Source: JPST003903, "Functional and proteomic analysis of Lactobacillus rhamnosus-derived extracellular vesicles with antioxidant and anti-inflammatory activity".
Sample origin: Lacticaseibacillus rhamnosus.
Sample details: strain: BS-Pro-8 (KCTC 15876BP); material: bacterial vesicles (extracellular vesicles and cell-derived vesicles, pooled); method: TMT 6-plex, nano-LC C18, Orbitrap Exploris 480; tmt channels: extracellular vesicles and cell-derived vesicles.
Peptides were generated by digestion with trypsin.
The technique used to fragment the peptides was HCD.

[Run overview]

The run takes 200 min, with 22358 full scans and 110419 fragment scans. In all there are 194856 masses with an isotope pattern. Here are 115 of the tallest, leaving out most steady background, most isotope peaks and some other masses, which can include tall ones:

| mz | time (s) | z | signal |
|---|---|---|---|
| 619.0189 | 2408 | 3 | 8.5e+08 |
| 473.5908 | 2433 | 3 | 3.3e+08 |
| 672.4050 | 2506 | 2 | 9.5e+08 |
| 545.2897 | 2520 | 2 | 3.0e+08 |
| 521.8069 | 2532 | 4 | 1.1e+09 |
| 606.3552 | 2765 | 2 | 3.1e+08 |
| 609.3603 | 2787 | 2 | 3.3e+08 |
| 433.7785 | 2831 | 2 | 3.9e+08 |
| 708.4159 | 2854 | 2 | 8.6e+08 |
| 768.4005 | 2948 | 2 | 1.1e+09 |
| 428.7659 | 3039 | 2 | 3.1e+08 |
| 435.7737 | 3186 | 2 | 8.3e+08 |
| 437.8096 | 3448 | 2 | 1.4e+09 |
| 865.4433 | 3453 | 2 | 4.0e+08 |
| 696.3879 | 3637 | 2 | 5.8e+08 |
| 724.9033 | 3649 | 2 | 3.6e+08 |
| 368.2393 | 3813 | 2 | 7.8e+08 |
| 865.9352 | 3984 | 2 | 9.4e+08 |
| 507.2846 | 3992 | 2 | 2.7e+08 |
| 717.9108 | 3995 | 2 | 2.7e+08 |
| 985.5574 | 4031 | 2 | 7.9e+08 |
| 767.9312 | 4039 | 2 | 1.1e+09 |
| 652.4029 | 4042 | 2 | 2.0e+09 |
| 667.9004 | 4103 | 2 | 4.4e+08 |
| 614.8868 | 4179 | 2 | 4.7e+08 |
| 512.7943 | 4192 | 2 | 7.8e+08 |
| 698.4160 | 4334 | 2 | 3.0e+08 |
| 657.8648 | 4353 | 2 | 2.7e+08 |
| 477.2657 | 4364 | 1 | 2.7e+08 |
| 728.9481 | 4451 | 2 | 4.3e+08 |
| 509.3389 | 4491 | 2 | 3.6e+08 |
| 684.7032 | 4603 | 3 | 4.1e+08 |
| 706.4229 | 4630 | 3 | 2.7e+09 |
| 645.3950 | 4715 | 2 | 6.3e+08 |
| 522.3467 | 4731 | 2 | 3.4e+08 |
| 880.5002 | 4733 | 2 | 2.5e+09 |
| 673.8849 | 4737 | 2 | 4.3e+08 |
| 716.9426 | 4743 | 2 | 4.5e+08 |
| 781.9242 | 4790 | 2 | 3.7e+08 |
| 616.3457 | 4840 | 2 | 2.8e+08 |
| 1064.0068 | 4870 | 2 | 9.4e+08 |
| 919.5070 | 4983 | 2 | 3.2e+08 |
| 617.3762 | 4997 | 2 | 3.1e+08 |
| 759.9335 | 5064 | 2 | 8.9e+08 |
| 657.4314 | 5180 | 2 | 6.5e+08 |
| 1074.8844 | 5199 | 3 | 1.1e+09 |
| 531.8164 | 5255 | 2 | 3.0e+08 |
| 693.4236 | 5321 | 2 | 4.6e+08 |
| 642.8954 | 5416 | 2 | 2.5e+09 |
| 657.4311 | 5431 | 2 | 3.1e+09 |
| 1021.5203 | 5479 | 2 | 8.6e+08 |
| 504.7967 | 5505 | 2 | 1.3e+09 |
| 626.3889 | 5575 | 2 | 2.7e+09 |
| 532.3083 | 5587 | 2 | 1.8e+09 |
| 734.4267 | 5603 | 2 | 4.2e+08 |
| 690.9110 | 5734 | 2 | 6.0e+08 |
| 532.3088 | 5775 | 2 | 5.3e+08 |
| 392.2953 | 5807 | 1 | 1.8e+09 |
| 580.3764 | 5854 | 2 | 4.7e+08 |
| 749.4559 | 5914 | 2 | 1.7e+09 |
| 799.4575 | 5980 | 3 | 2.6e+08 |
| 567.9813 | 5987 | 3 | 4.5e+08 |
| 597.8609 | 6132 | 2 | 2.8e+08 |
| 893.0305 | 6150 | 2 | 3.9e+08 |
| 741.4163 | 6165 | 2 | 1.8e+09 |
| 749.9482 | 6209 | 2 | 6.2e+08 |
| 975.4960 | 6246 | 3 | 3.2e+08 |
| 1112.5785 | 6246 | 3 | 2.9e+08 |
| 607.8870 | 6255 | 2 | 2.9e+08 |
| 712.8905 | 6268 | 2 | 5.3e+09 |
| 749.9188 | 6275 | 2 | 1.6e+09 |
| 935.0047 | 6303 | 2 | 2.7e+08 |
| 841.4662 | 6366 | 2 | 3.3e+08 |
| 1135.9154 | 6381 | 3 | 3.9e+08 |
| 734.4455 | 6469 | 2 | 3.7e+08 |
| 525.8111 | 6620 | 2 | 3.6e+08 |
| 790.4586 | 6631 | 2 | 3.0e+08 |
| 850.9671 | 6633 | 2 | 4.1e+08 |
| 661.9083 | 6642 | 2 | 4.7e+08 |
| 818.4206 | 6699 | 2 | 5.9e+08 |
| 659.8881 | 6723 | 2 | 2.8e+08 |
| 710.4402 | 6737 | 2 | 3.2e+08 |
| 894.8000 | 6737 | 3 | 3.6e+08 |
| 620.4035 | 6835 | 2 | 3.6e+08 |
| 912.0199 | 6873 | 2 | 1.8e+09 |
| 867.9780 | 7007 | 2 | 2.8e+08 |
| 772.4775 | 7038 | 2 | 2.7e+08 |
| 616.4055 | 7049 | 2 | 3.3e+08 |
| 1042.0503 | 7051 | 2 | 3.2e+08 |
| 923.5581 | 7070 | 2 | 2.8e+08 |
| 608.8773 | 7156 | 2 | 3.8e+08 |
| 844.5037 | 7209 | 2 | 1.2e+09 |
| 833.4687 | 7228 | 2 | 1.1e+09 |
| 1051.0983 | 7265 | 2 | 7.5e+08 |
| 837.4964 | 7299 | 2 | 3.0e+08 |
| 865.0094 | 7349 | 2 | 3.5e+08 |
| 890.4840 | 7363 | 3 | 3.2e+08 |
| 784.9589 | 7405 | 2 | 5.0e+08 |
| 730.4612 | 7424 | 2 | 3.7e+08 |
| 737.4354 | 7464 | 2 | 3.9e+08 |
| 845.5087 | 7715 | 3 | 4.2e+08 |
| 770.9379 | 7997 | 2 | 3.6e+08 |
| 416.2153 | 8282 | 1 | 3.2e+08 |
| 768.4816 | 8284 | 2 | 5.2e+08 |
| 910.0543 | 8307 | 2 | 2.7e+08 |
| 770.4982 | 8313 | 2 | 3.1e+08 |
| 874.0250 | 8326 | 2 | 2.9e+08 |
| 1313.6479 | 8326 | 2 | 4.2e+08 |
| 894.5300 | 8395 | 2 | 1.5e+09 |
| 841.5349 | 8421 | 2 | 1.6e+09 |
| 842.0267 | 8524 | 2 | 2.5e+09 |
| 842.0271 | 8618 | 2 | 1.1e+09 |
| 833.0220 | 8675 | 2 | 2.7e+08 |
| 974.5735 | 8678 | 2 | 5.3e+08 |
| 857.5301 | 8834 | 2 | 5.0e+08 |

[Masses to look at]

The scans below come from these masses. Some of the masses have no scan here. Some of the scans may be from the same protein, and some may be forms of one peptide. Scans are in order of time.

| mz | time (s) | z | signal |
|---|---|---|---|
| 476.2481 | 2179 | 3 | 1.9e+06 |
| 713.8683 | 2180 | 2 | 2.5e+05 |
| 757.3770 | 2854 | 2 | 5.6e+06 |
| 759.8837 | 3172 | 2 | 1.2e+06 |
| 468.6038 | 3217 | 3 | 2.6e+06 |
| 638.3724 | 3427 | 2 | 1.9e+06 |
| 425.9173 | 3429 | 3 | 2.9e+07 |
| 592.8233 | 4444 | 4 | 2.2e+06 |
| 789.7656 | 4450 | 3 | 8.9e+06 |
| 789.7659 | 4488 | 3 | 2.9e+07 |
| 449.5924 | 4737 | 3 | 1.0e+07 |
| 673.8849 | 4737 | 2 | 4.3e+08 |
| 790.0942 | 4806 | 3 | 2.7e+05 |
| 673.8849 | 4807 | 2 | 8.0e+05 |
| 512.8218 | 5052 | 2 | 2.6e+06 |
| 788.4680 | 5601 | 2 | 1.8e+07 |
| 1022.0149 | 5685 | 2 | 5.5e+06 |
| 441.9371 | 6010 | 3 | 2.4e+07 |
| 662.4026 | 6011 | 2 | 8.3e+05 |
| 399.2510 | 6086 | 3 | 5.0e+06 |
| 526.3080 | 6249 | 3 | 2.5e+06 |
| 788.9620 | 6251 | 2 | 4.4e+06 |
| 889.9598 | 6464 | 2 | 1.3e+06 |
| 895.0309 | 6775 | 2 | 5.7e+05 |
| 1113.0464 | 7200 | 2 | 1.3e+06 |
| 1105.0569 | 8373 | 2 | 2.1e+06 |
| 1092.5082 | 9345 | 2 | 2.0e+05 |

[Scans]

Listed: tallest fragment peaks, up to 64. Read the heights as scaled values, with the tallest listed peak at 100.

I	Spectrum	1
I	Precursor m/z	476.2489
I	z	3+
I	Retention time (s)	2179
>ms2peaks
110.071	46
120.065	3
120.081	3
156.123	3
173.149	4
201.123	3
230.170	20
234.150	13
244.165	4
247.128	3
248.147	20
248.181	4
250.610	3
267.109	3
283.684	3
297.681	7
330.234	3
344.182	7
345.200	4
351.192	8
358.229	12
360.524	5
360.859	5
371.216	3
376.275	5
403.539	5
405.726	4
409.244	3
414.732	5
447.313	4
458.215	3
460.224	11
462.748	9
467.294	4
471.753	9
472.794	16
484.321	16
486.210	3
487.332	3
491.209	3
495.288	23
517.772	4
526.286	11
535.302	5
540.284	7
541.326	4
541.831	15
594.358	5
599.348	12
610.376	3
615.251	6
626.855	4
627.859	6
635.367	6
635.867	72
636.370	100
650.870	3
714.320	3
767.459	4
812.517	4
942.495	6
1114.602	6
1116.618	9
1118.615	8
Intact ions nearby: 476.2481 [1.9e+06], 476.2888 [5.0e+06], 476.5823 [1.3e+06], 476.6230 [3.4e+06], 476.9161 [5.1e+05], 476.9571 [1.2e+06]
Leading candidate: [+229.1629]-GAHVFSNHEVT (0.99)
Explained peaks:
110.071 → Imm-H
120.065 → y1+
120.081 → Imm-F
201.123 → y2-H2O+
230.170 → intact tag
248.147 → b3++
297.681 → b4++
330.234 → a2+
358.229 → b2+
371.216 → b5++
405.726 → b6-H2O++
414.732 → b6++
458.215 → y8-NH3++
462.748 → b7-H2O++
467.294 → a3+
471.753 → b7++
486.210 → int(FSNH)
495.288 → b3+
540.284 → b8++
594.358 → b4+
942.495 → b7+

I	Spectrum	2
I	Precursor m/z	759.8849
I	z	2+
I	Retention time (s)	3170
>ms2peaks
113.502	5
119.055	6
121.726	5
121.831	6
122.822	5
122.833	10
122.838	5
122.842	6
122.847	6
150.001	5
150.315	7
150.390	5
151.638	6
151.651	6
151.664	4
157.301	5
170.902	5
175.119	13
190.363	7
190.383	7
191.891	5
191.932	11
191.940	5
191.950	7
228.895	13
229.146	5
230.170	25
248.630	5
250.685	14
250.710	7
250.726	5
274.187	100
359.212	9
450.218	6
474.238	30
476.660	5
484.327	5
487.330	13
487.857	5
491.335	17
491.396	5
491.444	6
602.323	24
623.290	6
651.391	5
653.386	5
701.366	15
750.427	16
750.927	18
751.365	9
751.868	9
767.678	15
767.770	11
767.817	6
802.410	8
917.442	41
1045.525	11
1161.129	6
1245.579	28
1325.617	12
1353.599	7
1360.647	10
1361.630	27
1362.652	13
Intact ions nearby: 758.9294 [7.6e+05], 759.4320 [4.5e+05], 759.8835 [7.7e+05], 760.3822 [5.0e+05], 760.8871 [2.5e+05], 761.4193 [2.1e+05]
Leading candidate: [+229.1629]-EDQVTDVNDVR (0.99)
Explained peaks:
175.119 → y1+
230.170 → intact tag
274.187 → y2+
359.212 → b1+
474.238 → b2+
602.323 → y5+
701.366 → b4+
751.365 → precursor-NH3++
751.868 → precursor-NH3++ 13C
802.410 → b5+
917.442 → b6+
1045.525 → y9+
1245.579 → b9+

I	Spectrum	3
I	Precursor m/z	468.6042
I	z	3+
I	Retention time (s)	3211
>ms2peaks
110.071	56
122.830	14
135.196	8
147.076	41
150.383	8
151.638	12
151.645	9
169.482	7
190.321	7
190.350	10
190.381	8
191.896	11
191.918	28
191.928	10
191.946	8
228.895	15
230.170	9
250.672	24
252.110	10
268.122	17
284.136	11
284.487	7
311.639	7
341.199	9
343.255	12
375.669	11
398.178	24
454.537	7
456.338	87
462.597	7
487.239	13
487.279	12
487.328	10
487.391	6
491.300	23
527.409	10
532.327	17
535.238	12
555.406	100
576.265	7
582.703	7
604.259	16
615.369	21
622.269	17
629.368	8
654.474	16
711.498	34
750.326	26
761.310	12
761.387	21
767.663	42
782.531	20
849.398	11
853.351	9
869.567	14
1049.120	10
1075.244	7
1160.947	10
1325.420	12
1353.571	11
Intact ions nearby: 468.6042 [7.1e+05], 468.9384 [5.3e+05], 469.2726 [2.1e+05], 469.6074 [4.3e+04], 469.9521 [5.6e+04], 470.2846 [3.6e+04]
Leading candidate: [+229.1629]-IIVVGASHGGHQ (0.99)
Explained peaks:
110.071 → Imm-H
147.076 → y1+
230.170 → intact tag
252.110 → int(HGG)
268.122 → y5++
284.136 → y2+
311.639 → y6++
343.255 → b1+
375.669 → y8++
398.178 → y4+
456.338 → b2+
462.597 → precursor-H2O+++
527.409 → a3+
532.327 → b9++
535.238 → y5+
555.406 → b3+
604.259 → y6-H2O+
622.269 → y6+
629.368 → b11++
654.474 → b4+
711.498 → b5+
750.326 → y8+
782.531 → b6+
849.398 → y9+
869.567 → b7+

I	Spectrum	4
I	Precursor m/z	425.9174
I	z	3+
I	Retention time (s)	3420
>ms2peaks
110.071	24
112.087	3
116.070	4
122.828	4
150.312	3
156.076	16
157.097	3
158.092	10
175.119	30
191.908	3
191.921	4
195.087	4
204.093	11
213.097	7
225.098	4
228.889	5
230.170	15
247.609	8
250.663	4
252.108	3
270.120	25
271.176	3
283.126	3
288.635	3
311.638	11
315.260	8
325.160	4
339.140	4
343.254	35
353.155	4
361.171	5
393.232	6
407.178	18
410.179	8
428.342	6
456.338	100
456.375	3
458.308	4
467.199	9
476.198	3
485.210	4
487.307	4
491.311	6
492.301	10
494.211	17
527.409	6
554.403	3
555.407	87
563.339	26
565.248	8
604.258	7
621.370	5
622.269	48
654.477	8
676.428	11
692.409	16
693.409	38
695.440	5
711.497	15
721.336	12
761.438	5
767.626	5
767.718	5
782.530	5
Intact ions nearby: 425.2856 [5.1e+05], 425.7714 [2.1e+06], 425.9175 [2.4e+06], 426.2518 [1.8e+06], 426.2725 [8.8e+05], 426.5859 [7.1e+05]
Relative to scan 3, the neutral mass is about 128.06 Da lighter. Shared peaks include that scan's b1+, b2+, b3+, b4+, b5+ and b6+. Moved by the same mass, divided by the ion's charge: scan 3's y2+ to 156.076 (y1+ here), y4+ to 270.120 (y3+ here), y5+ to 407.178 (y4+ here), y5++ to 204.093 (y4++ here), y6+ to 494.211 (y5+ here).
Leading candidate: [+229.1629]-IIVVGASHGGH (0.99)
Explained peaks:
110.071 → Imm-H
156.076 → y1+
157.097 → int(VG)
195.087 → y2-H2O+
204.093 → y4++
213.097 → y2+
225.098 → int(SH)
230.170 → intact tag
247.609 → y5++
252.108 → y3-H2O+
270.120 → y3+
283.126 → y6++
311.638 → y7++
315.260 → a1+
339.140 → int(SHGG)
343.254 → b1+
353.155 → int(GASH)
361.171 → y8++
407.178 → y4+
428.342 → a2+
456.338 → b2+
476.198 → y5-H2O+
494.211 → y5+
527.409 → a3+
555.407 → b3+
565.248 → y6+
604.258 → y7-H2O+
622.269 → y7+
654.477 → b4+
711.497 → b5+
721.336 → y8+
782.530 → b6+

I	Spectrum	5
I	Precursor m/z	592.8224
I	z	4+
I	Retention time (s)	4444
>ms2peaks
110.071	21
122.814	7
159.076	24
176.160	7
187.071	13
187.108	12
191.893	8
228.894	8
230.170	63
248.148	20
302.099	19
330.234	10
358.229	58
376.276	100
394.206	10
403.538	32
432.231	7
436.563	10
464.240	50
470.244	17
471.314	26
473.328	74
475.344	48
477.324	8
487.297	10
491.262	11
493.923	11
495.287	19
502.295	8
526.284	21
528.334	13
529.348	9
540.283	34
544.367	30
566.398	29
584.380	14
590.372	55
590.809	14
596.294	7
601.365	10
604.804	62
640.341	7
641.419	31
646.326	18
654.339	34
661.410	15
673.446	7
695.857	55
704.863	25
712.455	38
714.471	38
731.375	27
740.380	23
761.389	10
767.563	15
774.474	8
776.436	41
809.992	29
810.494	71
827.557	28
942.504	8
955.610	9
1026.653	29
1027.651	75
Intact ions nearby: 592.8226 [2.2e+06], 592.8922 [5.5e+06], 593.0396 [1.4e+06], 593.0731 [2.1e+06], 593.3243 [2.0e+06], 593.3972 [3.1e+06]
Relative to scan 1, this peptide measures about 941.54 Da heavier. The peaks in common include scan 1's b2+, b3+, b3++, b7+ and b8++.
Leading candidate: [+229.1629]-GAHVFSNHEVTAIN[+0.9840]ADVK[+229.1629] (0.99)
Explained peaks:
110.071 → Imm-H
159.076 → int(N[+0.9840]A-CO)
187.071 → int(N[+0.9840]A)
230.170 → intact tag
248.148 → b3++
302.099 → int(N[+0.9840]AD)
330.234 → a2+
358.229 → b2+
376.276 → y1+
403.538 → b9+++
436.563 → b10+++
470.244 → b11+++
475.344 → y2+
493.923 → b12+++
495.287 → b3+
540.283 → b8++
590.372 → y3+
596.294 → b9-NH3++
604.804 → b9++
654.339 → b10++
661.410 → y4+
695.857 → b11-H2O++
704.863 → b11++
731.375 → b12-H2O++
740.380 → b12++
776.436 → y5+
942.504 → b7+

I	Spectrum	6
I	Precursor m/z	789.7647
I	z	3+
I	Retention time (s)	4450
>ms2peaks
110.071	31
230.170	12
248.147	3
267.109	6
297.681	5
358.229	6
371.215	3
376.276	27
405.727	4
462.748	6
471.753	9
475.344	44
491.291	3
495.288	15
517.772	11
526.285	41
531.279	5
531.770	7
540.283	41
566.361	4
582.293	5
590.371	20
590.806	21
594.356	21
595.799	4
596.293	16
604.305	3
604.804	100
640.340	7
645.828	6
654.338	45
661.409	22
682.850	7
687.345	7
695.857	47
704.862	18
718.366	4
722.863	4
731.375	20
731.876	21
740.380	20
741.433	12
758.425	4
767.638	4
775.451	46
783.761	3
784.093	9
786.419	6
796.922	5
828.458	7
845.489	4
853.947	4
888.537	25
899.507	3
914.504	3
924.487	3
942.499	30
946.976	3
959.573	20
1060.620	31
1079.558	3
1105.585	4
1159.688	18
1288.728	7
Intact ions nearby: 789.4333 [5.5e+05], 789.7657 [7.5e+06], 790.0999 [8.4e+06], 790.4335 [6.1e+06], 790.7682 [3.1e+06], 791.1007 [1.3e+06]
Against scan 5, the neutral mass is about 0.99 Da lighter. Shared peaks include scan 5's b9++, b10++, b11++, b12++, y1+, y2+, y3+ and y4+. Shifted by that mass: scan 5's y5+ to 775.451.
Leading candidate: [+229.1629]-GAHVFSNHEVTAINADVK[+229.1629] (0.99)
Explained peaks:
110.071 → Imm-H
230.170 → intact tag
248.147 → b3++
267.109 → int(HE)
297.681 → b4++
358.229 → b2+
371.215 → b5++
376.276 → y1+
405.727 → b6-H2O++
462.748 → b7-H2O++
471.753 → b7++
475.344 → y2+
495.288 → b3+
531.279 → b8-H2O++
531.770 → b8-NH3++
540.283 → b8++
566.361 → a4+
590.371 → y3+
594.356 → b4+
595.799 → b9-H2O++
596.293 → b9-NH3++
604.804 → b9++
645.828 → b10-NH3++
654.338 → b10++
661.409 → y4+
695.857 → b11-H2O++
704.862 → b11++
731.375 → b12-H2O++
731.876 → b12-H2O++ 13C
740.380 → b12++
758.425 → y5-NH3+
775.451 → y5+
783.761 → precursor-H2O+++
784.093 → precursor-NH3+++
796.922 → b13++
828.458 → b6+
853.947 → b14++
888.537 → y6+
914.504 → a7+
924.487 → b7-H2O+
942.499 → b7+
946.976 → b16++
959.573 → y7+
1060.620 → y8+
1079.558 → b8+
1159.688 → y9+
1288.728 → y10+

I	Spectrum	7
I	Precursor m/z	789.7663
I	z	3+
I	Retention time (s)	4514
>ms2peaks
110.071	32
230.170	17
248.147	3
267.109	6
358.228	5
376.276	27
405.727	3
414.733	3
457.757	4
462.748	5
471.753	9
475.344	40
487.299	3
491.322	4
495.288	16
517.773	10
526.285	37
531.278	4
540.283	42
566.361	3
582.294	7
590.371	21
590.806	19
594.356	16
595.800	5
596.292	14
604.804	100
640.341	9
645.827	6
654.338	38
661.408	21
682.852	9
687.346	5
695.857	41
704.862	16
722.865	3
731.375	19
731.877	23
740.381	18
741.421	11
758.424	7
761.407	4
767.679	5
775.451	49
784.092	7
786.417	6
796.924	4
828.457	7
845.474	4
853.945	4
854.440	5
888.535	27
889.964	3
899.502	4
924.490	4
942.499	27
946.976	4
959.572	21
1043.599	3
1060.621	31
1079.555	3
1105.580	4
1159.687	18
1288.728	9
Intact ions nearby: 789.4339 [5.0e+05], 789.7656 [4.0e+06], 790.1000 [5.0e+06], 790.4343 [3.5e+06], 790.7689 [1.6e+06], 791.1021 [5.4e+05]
Same precursor as scan 6. Shared peaks include scan 6's y3+, y4+, y5+, y6+, y7+, y8+, y9+ and y10+.
Leading candidate: [+229.1629]-GAHVFSNHEVTAINADVK[+229.1629] (0.99)
Explained peaks:
110.071 → Imm-H
230.170 → intact tag
248.147 → b3++
267.109 → int(HE)
358.228 → b2+
376.276 → y1+
405.727 → b6-H2O++
414.733 → b6++
462.748 → b7-H2O++
471.753 → b7++
475.344 → y2+
495.288 → b3+
531.278 → b8-H2O++
540.283 → b8++
566.361 → a4+
590.371 → y3+
594.356 → b4+
595.800 → b9-H2O++
596.292 → b9-NH3++
604.804 → b9++
645.827 → b10-NH3++
654.338 → b10++
661.408 → y4+
695.857 → b11-H2O++
704.862 → b11++
731.375 → b12-H2O++
731.877 → b12-H2O++ 13C
740.381 → b12++
741.421 → b5+
758.424 → y5-NH3+
775.451 → y5+
784.092 → precursor-NH3+++
796.924 → b13++
828.457 → b6+
853.945 → b14++
854.440 → b14++ 13C
888.535 → y6+
924.490 → b7-H2O+
942.499 → b7+
946.976 → b16++
959.572 → y7+
1043.599 → y8-NH3+
1060.621 → y8+
1079.555 → b8+
1159.687 → y9+
1288.728 → y10+

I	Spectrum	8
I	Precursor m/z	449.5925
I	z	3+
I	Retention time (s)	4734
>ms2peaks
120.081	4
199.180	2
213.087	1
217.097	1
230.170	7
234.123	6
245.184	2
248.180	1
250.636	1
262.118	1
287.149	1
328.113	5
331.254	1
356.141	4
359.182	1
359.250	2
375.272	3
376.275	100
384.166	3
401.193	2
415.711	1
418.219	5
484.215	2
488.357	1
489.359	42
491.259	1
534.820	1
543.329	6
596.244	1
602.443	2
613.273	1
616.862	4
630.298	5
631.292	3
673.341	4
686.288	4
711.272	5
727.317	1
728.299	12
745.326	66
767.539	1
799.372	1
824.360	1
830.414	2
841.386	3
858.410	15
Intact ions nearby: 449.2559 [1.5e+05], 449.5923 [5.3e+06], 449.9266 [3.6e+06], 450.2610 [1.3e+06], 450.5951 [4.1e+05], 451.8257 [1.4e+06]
Leading candidate: NFRPDDLIK[+229.1629] (0.99)
Explained peaks:
120.081 → Imm-F
213.087 → int(PD)
230.170 → intact tag
234.123 → a2+
245.184 → y2++
262.118 → b2+
328.113 → int(PDD)
359.250 → y1-NH3+
376.275 → y1+
401.193 → b3-NH3+
418.219 → b3+
484.215 → int(RPDD)
489.359 → y2+
534.820 → y7-NH3++
543.329 → y7++
602.443 → y3+
613.273 → b5-NH3+
616.862 → y8++
630.298 → b5+
727.317 → b6-H2O+
728.299 → b6-NH3+
745.326 → b6+
830.414 → a7+
841.386 → b7-NH3+
858.410 → b7+

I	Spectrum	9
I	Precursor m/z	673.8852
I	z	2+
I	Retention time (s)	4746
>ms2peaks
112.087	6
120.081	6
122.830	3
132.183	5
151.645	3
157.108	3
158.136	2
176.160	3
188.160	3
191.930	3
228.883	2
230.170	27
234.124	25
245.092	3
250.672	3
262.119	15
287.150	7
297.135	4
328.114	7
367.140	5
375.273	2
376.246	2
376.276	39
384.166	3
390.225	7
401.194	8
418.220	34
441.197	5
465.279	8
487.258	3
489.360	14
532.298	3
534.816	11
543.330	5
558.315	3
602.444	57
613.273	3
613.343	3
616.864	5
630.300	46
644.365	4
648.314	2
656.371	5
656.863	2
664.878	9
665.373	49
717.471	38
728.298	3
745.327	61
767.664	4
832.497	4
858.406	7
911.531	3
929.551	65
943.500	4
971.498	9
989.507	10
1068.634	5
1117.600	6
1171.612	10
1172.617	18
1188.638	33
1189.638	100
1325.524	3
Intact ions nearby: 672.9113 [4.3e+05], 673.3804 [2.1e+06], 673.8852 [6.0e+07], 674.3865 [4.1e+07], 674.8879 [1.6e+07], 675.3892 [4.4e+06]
Same neutral mass as scan 8, at another charge and at about the same time. Recurring here: that scan's b5+, b6+, b7+, y1+, y2+, y3+, y7++ and y8++.
Leading candidate: NFRPDDLIK[+229.1629] (0.99)
Explained peaks:
112.087 → Imm-R-NH3
120.081 → Imm-F
230.170 → intact tag
234.124 → a2+
245.092 → b2-NH3+
262.119 → b2+
328.114 → int(PDD)
376.276 → y1+
390.225 → a3+
401.194 → b3-NH3+
418.220 → b3+
441.197 → int(PDDL)
465.279 → y6++
489.360 → y2+
534.816 → y7-NH3++
543.330 → y7++
602.444 → y3+
613.273 → b5-NH3+
616.864 → y8++
630.300 → b5+
664.878 → precursor-H2O++
665.373 → precursor-NH3++
717.471 → y4+
728.298 → b6-NH3+
745.327 → b6+
832.497 → y5+
858.406 → b7+
929.551 → y6+
943.500 → a8+
971.498 → b8+
1068.634 → y7-NH3+

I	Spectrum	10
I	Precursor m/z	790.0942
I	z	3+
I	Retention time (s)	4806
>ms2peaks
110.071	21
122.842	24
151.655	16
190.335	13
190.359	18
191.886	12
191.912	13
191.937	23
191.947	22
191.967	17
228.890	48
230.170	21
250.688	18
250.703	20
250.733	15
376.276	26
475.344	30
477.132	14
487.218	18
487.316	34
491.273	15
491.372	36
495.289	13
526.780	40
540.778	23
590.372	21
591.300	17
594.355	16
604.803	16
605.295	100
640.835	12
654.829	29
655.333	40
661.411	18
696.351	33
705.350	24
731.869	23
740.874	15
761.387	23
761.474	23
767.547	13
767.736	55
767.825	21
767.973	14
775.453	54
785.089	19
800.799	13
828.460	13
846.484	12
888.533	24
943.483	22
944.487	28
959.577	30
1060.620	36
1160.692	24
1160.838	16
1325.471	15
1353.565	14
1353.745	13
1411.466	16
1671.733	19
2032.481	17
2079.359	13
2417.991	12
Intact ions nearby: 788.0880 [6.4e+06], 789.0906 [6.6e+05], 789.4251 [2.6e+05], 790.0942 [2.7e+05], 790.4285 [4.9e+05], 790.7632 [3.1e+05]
The same neutral mass as scan 5, in a different charge state, but 6 min later. A modification may sit on another residue here, which would move the fragments between the two sites. Recurring here: that scan's b3+, y1+, y2+, y3+ and y4+.
Leading candidate: [+229.1629]-GAHVFSN[+0.9840]HEVTAINADVK[+229.1629] (0.98)
Explained peaks:
110.071 → Imm-H
230.170 → intact tag
376.276 → y1+
475.344 → y2+
495.289 → b3+
540.778 → b8++
590.372 → y3+
594.355 → b4+
605.295 → b9++
654.829 → b10++
655.333 → b10++ 13C
661.411 → y4+
696.351 → b11-H2O++
705.350 → b11++
731.869 → b12-H2O++
740.874 → b12++
775.453 → y5+
828.460 → b6+
888.533 → y6+
943.483 → b7+
959.577 → y7+
1060.620 → y8+

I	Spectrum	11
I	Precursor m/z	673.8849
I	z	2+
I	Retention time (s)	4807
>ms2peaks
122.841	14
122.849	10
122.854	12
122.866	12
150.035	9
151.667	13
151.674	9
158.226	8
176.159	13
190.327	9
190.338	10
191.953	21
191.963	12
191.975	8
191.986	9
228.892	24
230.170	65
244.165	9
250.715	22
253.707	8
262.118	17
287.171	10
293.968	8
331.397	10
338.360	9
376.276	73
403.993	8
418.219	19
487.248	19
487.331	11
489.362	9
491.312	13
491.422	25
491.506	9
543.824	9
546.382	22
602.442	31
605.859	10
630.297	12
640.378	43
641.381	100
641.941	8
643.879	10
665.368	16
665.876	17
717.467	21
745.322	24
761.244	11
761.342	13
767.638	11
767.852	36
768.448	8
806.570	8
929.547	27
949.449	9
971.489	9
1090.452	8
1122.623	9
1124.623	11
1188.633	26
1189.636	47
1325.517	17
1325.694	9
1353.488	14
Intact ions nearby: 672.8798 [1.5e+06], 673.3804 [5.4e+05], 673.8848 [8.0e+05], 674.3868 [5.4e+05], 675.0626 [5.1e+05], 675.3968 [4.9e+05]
Same neutral mass as scan 8, at another charge. Shared peaks include scan 8's b2+, b3+, b5+, b6+, y1+, y2+ and y3+.
Leading candidate: NFRPDDLIK[+229.1629] (0.99)
Explained peaks:
230.170 → intact tag
262.118 → b2+
376.276 → y1+
418.219 → b3+
489.362 → y2+
602.442 → y3+
630.297 → b5+
665.368 → precursor-NH3++
665.876 → precursor-NH3++ 13C
717.467 → y4+
745.322 → b6+
929.547 → y6+
971.489 → b8+

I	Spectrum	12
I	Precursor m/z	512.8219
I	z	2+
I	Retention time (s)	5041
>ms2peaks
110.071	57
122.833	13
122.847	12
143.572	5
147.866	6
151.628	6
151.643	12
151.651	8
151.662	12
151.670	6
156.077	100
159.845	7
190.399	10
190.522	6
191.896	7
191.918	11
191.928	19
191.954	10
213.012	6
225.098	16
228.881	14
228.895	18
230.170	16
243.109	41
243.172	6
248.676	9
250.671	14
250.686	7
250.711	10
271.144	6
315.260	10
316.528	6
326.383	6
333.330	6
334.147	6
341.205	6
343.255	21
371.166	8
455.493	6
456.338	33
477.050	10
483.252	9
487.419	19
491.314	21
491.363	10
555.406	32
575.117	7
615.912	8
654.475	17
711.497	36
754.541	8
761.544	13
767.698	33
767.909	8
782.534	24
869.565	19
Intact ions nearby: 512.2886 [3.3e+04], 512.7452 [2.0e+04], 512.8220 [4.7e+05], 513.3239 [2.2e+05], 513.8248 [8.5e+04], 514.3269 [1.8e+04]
Against scan 4, this peptide measures about 251.10 Da lighter. Recurring here: that scan's b1+, b2+, b3+, b4+, b5+, b6+ and y1+. Shifted by that mass: scan 4's y5+ to 243.109 (y2+ here), y7+ to 371.166 (y4+ here).
Leading candidate: [+229.1629]-IIVVGASH (0.99)
Explained peaks:
110.071 → Imm-H
156.077 → y1+
225.098 → y2-H2O+
230.170 → intact tag
243.109 → y2+
315.260 → a1+
343.255 → b1+
371.166 → y4+
456.338 → b2+
555.406 → b3+
654.475 → b4+
711.497 → b5+
754.541 → a6+
782.534 → b6+
869.565 → b7+

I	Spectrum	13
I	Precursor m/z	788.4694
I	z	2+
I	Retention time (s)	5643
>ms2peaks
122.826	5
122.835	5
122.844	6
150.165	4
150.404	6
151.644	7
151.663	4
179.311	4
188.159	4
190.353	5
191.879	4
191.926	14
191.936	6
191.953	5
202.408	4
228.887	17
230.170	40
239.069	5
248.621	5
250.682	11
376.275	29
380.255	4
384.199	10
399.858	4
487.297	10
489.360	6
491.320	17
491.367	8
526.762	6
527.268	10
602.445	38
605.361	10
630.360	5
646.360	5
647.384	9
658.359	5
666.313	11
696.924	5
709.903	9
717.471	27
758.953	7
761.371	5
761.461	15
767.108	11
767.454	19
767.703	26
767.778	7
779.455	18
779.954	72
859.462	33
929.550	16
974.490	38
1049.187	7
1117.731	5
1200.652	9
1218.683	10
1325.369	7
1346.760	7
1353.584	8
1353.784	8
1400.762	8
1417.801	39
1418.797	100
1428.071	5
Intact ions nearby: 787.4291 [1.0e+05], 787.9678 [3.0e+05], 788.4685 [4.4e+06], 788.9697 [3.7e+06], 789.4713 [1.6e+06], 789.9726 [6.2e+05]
Against scan 9, the neutral mass is about 229.17 Da heavier. Recurring here: that scan's y1+, y2+, y3+, y4+ and y6+. Shifted by that mass: scan 9's b3+ to 647.384, b5+ to 859.462, b6+ to 974.490, b8+ to 1200.652.
Leading candidate: [+229.1629]-NFRPDDLIK[+229.1629] (0.99)
Explained peaks:
230.170 → intact tag
376.275 → y1+
489.360 → y2+
602.445 → y3+
630.360 → b3-NH3+
647.384 → b3+
717.471 → y4+
779.455 → precursor-H2O++
779.954 → precursor-NH3++
859.462 → b5+
929.550 → y6+
974.490 → b6+
1200.652 → b8+

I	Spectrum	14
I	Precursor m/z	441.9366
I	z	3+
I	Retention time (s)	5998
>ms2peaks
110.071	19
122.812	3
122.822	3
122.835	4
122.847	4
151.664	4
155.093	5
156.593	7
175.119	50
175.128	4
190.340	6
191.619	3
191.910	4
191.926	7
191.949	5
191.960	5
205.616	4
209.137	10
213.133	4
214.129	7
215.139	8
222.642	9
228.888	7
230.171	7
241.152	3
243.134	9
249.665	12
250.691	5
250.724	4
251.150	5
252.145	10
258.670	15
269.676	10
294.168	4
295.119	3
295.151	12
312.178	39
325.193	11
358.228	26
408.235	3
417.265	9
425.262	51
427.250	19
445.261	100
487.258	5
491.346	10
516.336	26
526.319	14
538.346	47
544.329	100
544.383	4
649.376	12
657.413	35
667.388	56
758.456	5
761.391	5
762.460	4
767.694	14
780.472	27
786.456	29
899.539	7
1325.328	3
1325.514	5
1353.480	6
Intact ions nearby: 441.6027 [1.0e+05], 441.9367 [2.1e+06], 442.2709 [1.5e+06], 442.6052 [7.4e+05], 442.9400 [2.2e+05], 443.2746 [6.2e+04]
Leading candidate: [+229.1629]-QSVLELLHR (0.99)
Explained peaks:
110.071 → Imm-H
156.593 → y2++
175.119 → y1+
213.133 → y3++
215.139 → int(LE-CO)
230.171 → intact tag
243.134 → int(LE)
251.150 → int(LH)
269.676 → y4++
294.168 → y2-H2O+
295.151 → y2-NH3+
312.178 → y2+
325.193 → y5-H2O++
358.228 → b1+
408.235 → y3-NH3+
417.265 → a2+
425.262 → y3+
427.250 → b2-H2O+
445.261 → b2+
516.336 → a3+
526.319 → b3-H2O+
538.346 → y4+
544.329 → b3+
649.376 → y5-H2O+
657.413 → b4+
667.388 → y5+
758.456 → a5+
762.460 → y6-H2O+
780.472 → y6+
786.456 → b5+
899.539 → b6+

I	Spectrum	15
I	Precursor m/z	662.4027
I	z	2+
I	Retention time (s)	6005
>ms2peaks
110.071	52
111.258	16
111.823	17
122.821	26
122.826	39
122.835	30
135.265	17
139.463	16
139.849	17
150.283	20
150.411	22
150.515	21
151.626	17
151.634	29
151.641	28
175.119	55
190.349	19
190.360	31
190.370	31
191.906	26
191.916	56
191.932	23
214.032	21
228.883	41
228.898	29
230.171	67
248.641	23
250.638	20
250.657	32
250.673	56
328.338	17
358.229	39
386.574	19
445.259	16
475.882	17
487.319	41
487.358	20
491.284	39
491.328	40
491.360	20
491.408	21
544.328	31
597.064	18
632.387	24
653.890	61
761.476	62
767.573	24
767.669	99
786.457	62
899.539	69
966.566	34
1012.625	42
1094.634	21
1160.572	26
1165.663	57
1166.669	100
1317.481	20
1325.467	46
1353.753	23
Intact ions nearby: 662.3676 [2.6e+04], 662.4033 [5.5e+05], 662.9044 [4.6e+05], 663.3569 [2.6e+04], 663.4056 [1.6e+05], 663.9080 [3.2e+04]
The same neutral mass as scan 14, at another charge and at about the same time. Shared peaks include that scan's b1+, b2+, b3+, b5+, b6+ and y1+.
Leading candidate: [+229.1629]-QSVLELLHR (0.99)
Explained peaks:
110.071 → Imm-H
175.119 → y1+
230.171 → intact tag
358.229 → b1+
445.259 → b2+
544.328 → b3+
653.890 → precursor-NH3++
786.457 → b5+
899.539 → b6+
966.566 → y8+
1012.625 → b7+

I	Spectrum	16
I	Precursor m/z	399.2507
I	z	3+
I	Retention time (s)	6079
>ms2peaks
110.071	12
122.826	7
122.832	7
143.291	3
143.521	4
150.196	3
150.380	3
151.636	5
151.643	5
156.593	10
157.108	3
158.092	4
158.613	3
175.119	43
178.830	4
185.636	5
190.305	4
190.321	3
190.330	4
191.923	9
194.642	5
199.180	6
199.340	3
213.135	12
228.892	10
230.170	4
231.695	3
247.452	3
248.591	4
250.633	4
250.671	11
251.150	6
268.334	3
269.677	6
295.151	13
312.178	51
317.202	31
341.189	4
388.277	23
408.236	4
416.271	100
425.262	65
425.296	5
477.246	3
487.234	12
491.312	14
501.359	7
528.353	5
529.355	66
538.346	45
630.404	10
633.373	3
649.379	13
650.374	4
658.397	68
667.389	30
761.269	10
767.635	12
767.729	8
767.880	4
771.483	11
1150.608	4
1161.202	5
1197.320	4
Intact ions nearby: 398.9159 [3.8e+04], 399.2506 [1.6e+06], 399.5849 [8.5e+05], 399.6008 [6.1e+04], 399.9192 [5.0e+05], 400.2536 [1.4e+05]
Compared with scan 14, the neutral mass is about 128.06 Da lighter. The peaks in common include scan 14's y1+, y2+, y2++, y3+, y3++, y4+, y4++ and y5+. Shifted by that mass: scan 14's b2+ to 317.202 (b1+ here), b3+ to 416.271 (b2+ here), b4+ to 529.355 (b3+ here), b5+ to 658.397 (b4+ here), b6+ to 771.483 (b5+ here).
Leading candidate: [+229.1629]-SVLELLHR (0.99)
Explained peaks:
110.071 → Imm-H
156.593 → y2++
157.108 → y1-H2O+
158.092 → y1-NH3+
175.119 → y1+
213.135 → y3++
230.170 → intact tag
251.150 → int(LH)
269.677 → y4++
295.151 → y2-NH3+
312.178 → y2+
317.202 → b1+
388.277 → a2+
408.236 → y3-NH3+
416.271 → b2+
425.262 → y3+
501.359 → a3+
529.355 → b3+
538.346 → y4+
630.404 → a4+
649.379 → y5-H2O+
658.397 → b4+
667.389 → y5+
771.483 → b5+

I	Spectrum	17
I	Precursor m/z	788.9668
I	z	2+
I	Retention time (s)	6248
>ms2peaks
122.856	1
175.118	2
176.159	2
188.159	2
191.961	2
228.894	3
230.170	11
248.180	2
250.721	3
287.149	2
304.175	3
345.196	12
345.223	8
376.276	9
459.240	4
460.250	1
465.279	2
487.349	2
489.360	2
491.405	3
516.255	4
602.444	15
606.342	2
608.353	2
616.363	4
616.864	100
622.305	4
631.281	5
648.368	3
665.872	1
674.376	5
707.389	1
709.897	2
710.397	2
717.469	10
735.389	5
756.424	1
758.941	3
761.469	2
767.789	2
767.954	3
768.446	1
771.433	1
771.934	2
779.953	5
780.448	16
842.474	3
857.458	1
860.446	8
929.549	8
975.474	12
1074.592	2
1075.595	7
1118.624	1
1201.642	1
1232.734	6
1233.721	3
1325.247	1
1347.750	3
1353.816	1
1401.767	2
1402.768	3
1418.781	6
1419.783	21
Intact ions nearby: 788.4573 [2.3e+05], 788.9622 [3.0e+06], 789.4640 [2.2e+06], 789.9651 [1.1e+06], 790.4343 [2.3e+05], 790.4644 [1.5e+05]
Relative to scan 13, the neutral mass is about 0.99 Da heavier. The peaks in common include that scan's y1+, y2+, y3+, y4+ and y6+. Moved by the same mass: scan 13's b3+ to 648.368, b5+ to 860.446, b6+ to 975.474, b8+ to 1201.642.
Leading candidate: [+229.1629]-N[+0.9840]FRPDDLIK[+229.1629] (0.90)
Explained peaks:
230.170 → intact tag
304.175 → int(FR)
345.196 → b1+
376.276 → y1+
465.279 → y6++
489.360 → y2+
516.255 → int(FRPD)
602.444 → y3+
608.353 → y8-NH3++
616.864 → y8++
648.368 → b3+
717.469 → y4+
779.953 → precursor-H2O++
780.448 → precursor-NH3++
860.446 → b5+
929.549 → y6+
975.474 → b6+
1201.642 → b8+

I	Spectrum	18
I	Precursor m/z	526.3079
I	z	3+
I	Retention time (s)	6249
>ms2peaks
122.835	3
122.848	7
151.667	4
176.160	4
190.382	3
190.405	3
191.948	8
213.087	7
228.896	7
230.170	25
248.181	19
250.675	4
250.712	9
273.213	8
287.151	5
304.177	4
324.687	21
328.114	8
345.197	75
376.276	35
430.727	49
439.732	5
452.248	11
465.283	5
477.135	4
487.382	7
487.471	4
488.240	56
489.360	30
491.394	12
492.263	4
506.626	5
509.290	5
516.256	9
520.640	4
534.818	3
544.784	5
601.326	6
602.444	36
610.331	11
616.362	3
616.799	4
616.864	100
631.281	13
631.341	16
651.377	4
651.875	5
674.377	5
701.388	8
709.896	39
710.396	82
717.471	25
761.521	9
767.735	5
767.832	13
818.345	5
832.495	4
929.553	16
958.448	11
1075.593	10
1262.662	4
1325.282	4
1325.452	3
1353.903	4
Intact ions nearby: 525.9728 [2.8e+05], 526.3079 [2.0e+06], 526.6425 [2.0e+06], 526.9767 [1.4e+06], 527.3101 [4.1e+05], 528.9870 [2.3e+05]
Same neutral mass as scan 17, at another charge and at about the same time. The peaks in common include that scan's b1+, y1+, y2+, y3+, y4+, y6+, y6++ and y8++.
Leading candidate: [+229.1629]-N[+0.9840]FRPDDLIK[+229.1629] (0.99)
Explained peaks:
213.087 → int(PD)
230.170 → intact tag
304.177 → int(FR)
324.687 → b3++
328.114 → int(PDD)
345.197 → b1+
376.276 → y1+
430.727 → b5++
465.283 → y6++
488.240 → b6++
489.360 → y2+
492.263 → b2+
516.256 → int(FRPD)
534.818 → y7-NH3++
544.784 → b7++
601.326 → b8++
602.444 → y3+
616.864 → y8++
631.341 → b3-NH3+
717.471 → y4+
832.495 → y5+
929.553 → y6+
958.448 → b6-NH3+

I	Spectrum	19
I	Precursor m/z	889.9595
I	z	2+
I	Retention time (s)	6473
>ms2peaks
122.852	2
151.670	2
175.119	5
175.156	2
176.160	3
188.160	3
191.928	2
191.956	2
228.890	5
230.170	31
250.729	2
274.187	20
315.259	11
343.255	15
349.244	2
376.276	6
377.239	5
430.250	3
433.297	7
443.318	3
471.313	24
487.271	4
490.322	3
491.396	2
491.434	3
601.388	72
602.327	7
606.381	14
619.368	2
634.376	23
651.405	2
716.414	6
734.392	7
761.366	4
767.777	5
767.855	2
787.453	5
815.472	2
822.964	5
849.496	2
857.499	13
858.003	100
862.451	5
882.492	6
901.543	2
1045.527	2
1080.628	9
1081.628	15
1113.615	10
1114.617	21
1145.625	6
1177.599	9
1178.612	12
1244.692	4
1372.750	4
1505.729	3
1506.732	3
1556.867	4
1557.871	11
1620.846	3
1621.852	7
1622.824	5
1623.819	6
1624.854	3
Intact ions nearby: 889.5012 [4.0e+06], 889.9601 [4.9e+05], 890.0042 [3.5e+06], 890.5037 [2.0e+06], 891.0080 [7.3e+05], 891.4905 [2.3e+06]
Against scan 2, this peptide measures about 260.15 Da heavier. Shared peaks include that scan's y1+, y2+, y5+ and y9+. Shifted by that mass: that scan's b1+ to 619.368 (b3+ here), b2+ to 734.392 (b4+ here), b6+ to 1177.599 (b8+ here), b9+ to 1505.729 (b11+ here).
Leading candidate: [+229.1629]-FLEDQVTDVNDVR (0.90)
Explained peaks:
175.119 → y1+
230.170 → intact tag
274.187 → y2+
349.244 → a1+
377.239 → b1+
490.322 → b2+
602.327 → y5+
619.368 → b3+
734.392 → b4+
862.451 → b5+
1045.527 → y9+
1177.599 → b8+
1178.612 → b8+ 13C
1505.729 → b11+
1506.732 → b11+ 13C

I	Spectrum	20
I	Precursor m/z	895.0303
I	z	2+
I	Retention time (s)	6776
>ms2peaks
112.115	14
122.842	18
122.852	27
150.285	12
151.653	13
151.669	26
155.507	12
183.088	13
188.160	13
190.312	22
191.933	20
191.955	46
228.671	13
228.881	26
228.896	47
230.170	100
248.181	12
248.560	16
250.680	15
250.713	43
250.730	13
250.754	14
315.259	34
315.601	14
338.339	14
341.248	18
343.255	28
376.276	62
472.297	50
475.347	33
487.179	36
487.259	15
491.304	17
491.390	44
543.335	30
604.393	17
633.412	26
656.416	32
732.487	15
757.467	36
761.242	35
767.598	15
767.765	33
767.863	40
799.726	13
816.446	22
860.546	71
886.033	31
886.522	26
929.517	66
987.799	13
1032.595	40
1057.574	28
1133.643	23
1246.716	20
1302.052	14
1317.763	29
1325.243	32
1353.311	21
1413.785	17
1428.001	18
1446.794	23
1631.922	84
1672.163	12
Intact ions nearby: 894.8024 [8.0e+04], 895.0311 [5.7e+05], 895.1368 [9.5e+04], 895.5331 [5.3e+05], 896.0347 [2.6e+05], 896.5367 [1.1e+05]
Leading candidate: [+229.1629]-IEALTGDGAVSAVK[+229.1629] (0.99)
Explained peaks:
230.170 → intact tag
315.259 → a1+
343.255 → b1+
376.276 → y1+
472.297 → b2+
475.347 → y2+
543.335 → b3+
633.412 → y4+
656.416 → b4+
732.487 → y5+
757.467 → b5+
860.546 → y7+
886.033 → precursor-H2O++
886.522 → precursor-NH3++
929.517 → b7+
1032.595 → y9+
1057.574 → b9+
1133.643 → y10+
1246.716 → y11+
1317.763 → y12+
1413.785 → b13+
1446.794 → y13+

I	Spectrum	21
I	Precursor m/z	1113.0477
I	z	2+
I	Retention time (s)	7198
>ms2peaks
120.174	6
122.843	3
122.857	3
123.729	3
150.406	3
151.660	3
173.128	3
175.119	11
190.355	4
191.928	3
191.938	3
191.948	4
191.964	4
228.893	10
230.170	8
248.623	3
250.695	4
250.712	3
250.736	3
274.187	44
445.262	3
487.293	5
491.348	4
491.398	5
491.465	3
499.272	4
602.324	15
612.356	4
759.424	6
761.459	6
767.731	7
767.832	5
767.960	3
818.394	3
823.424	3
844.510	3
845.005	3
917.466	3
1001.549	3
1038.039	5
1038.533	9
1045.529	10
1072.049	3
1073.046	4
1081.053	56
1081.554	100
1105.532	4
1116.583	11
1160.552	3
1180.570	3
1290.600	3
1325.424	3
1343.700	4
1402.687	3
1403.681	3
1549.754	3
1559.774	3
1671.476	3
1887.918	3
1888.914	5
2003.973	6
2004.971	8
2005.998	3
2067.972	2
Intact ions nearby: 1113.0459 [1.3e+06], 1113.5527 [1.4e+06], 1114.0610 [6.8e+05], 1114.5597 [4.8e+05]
Compared with scan 19, the neutral mass is about 446.18 Da heavier. The peaks in common include that scan's y1+, y2+, y5+ and y9+. Moved by the same mass: that scan's b1+ to 823.424 (b5+ here), b4+ to 1180.570 (b8+ here).
Leading candidate: [+229.1629]-GM[+15.9949]ELFLEDQVTDVNDVR (0.99)
Explained peaks:
175.119 → y1+
230.170 → intact tag
274.187 → y2+
499.272 → b3-CH4SO+
602.324 → y5+
612.356 → b4-CH4SO+
759.424 → b5-CH4SO+
818.394 → y7+
823.424 → b5+
917.466 → y8+
1001.549 → b7-CH4SO+
1045.529 → y9+
1081.053 → precursor-CH4SO++
1081.554 → precursor-CH4SO++ 13C
1116.583 → b8-CH4SO+
1160.552 → y10+
1180.570 → b8+
1343.700 → b10-CH4SO+
1402.687 → y12+
1403.681 → y12+ 13C
1549.754 → y13+
1559.774 → b12-CH4SO+
1887.918 → b15-CH4SO+
1888.914 → b15-CH4SO+ 13C

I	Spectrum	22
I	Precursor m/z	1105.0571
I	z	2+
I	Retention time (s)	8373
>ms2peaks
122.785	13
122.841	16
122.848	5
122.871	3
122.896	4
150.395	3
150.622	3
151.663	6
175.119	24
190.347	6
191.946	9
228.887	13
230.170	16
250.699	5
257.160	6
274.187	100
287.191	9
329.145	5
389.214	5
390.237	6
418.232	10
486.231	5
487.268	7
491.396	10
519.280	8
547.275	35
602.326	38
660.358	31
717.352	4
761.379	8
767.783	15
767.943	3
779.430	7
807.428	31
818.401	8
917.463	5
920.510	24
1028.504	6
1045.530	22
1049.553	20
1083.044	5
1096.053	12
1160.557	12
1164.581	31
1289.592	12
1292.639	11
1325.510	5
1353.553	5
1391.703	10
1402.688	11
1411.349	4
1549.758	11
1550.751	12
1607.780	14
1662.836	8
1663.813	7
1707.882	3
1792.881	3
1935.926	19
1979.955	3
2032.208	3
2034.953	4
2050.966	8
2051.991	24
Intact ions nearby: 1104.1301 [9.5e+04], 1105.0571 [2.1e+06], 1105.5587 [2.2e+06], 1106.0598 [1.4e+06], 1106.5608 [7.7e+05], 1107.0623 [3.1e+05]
Relative to scan 21, this peptide measures about 15.98 Da lighter. The peaks in common include that scan's y2+, y5+, y7+, y8+, y9+, y10+, y12+ and y13+. Moved by the same mass: scan 21's b5+ to 807.428, b8+ to 1164.581.
Leading candidate: [+229.1629]-GMELFLEDQVTDVNDVR (0.99)
Explained peaks:
175.119 → y1+
230.170 → intact tag
257.160 → y2-NH3+
274.187 → y2+
287.191 → b1+
329.145 → int(DVN)
389.214 → y3+
390.237 → a2+
418.232 → b2+
486.231 → y4-NH3+
519.280 → a3+
547.275 → b3+
602.326 → y5+
660.358 → b4+
717.352 → y6+
779.430 → a5+
807.428 → b5+
818.401 → y7+
917.463 → y8+
920.510 → b6+
1028.504 → y9-NH3+
1045.530 → y9+
1049.553 → b7+
1096.053 → precursor-H2O++
1160.557 → y10+
1164.581 → b8+
1289.592 → y11+
1292.639 → b9+
1391.703 → b10+
1402.688 → y12+
1549.758 → y13+
1550.751 → y13+ 13C
1607.780 → b12+
1662.836 → y14+
1935.926 → b15+

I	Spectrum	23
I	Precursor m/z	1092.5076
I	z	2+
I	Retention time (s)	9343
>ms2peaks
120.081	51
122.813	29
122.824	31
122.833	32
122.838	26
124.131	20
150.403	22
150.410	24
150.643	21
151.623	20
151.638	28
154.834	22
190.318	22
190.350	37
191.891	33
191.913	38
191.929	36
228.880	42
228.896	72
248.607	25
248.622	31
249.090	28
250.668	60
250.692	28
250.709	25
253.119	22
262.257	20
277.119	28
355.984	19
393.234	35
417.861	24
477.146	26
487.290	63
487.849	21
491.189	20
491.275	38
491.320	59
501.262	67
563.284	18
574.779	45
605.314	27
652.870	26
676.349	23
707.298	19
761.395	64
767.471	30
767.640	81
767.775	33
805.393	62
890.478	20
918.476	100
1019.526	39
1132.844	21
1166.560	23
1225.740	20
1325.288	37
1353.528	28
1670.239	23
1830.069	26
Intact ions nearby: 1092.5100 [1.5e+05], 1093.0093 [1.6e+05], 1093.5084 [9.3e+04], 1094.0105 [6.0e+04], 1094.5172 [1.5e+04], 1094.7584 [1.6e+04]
Leading candidate: [+229.1629]-YPDAEITM[+15.9949]FEAGDFVSF (0.99)
Explained peaks:
120.081 → Imm-F
253.119 → y2+
393.234 → b1+
605.314 → b3+
676.349 → b4+
805.393 → b5+
890.478 → a6+
918.476 → b6+
1019.526 → b7+
1166.560 → b8+

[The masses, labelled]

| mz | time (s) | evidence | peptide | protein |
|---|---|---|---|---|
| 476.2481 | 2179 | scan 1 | [+229.1629]-GAHVFSNHEVT | FAD-dependent oxidoreductase (A0A508YYN2) |
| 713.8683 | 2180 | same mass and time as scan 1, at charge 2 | [+229.1629]-GAHVFSNHEVT | FAD-dependent oxidoreductase (A0A508YYN2) |
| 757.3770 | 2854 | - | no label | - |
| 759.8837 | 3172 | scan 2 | [+229.1629]-EDQVTDVNDVR | FAD-dependent oxidoreductase (A0A508YYN2) |
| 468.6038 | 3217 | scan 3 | [+229.1629]-IIVVGASHGGHQ | FAD-dependent oxidoreductase (A0A508YYN2) |
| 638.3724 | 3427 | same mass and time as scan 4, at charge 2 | [+229.1629]-IIVVGASHGGH | FAD-dependent oxidoreductase (A0A508YYN2) |
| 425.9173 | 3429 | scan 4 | [+229.1629]-IIVVGASHGGH | FAD-dependent oxidoreductase (A0A508YYN2) |
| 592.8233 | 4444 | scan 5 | [+229.1629]-GAHVFSNHEVTAIN[+0.9840]ADVK[+229.1629] | FAD-dependent oxidoreductase (A0A508YYN2) |
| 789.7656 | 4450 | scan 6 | [+229.1629]-GAHVFSNHEVTAINADVK[+229.1629] | FAD-dependent oxidoreductase (A0A508YYN2) |
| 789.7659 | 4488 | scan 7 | [+229.1629]-GAHVFSNHEVTAINADVK[+229.1629] | FAD-dependent oxidoreductase (A0A508YYN2) |
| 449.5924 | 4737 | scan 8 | NFRPDDLIK[+229.1629] | FAD-dependent oxidoreductase (A0A508YYN2) |
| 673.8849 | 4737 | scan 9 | NFRPDDLIK[+229.1629] | FAD-dependent oxidoreductase (A0A508YYN2) |
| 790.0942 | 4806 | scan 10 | [+229.1629]-GAHVFSN[+0.9840]HEVTAINADVK[+229.1629] | FAD-dependent oxidoreductase (A0A508YYN2) |
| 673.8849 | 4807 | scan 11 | NFRPDDLIK[+229.1629] | FAD-dependent oxidoreductase (A0A508YYN2) |
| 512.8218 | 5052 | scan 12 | [+229.1629]-IIVVGASH | FAD-dependent oxidoreductase (A0A508YYN2) |
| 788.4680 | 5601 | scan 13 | [+229.1629]-NFRPDDLIK[+229.1629] | FAD-dependent oxidoreductase (A0A508YYN2) |
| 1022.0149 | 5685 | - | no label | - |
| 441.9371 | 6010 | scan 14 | [+229.1629]-QSVLELLHR | FAD-dependent oxidoreductase (A0A508YYN2) |
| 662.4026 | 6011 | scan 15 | [+229.1629]-QSVLELLHR | FAD-dependent oxidoreductase (A0A508YYN2) |
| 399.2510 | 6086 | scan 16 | [+229.1629]-SVLELLHR | FAD-dependent oxidoreductase (A0A508YYN2) |
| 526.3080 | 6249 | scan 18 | [+229.1629]-N[+0.9840]FRPDDLIK[+229.1629] | FAD-dependent oxidoreductase (A0A508YYN2) |
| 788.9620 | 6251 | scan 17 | [+229.1629]-N[+0.9840]FRPDDLIK[+229.1629] | FAD-dependent oxidoreductase (A0A508YYN2) |
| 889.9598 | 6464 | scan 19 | [+229.1629]-FLEDQVTDVNDVR | FAD-dependent oxidoreductase (A0A508YYN2) |
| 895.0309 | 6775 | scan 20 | [+229.1629]-IEALTGDGAVSAVK[+229.1629] | a variant or close relative of FAD-dependent oxidoreductase (A0A508YYN2) |
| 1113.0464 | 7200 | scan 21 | [+229.1629]-GM[+15.9949]ELFLEDQVTDVNDVR | FAD-dependent oxidoreductase (A0A508YYN2) |
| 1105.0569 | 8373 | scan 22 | [+229.1629]-GMELFLEDQVTDVNDVR | FAD-dependent oxidoreductase (A0A508YYN2) |
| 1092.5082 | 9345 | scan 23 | [+229.1629]-YPDAEITM[+15.9949]FEAGDFVSF | FAD-dependent oxidoreductase (A0A508YYN2) |

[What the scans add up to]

- Scans 1, 2, 3, 4, 5, 6, 7, 8, 9, 10, 11, 12, 13, 14, 15, 16, 17, 18, 19, 20, 21, 22 and 23: 13 peptides of FAD-dependent oxidoreductase (E6L36_12780, A0A508YYN2) or of its close relatives.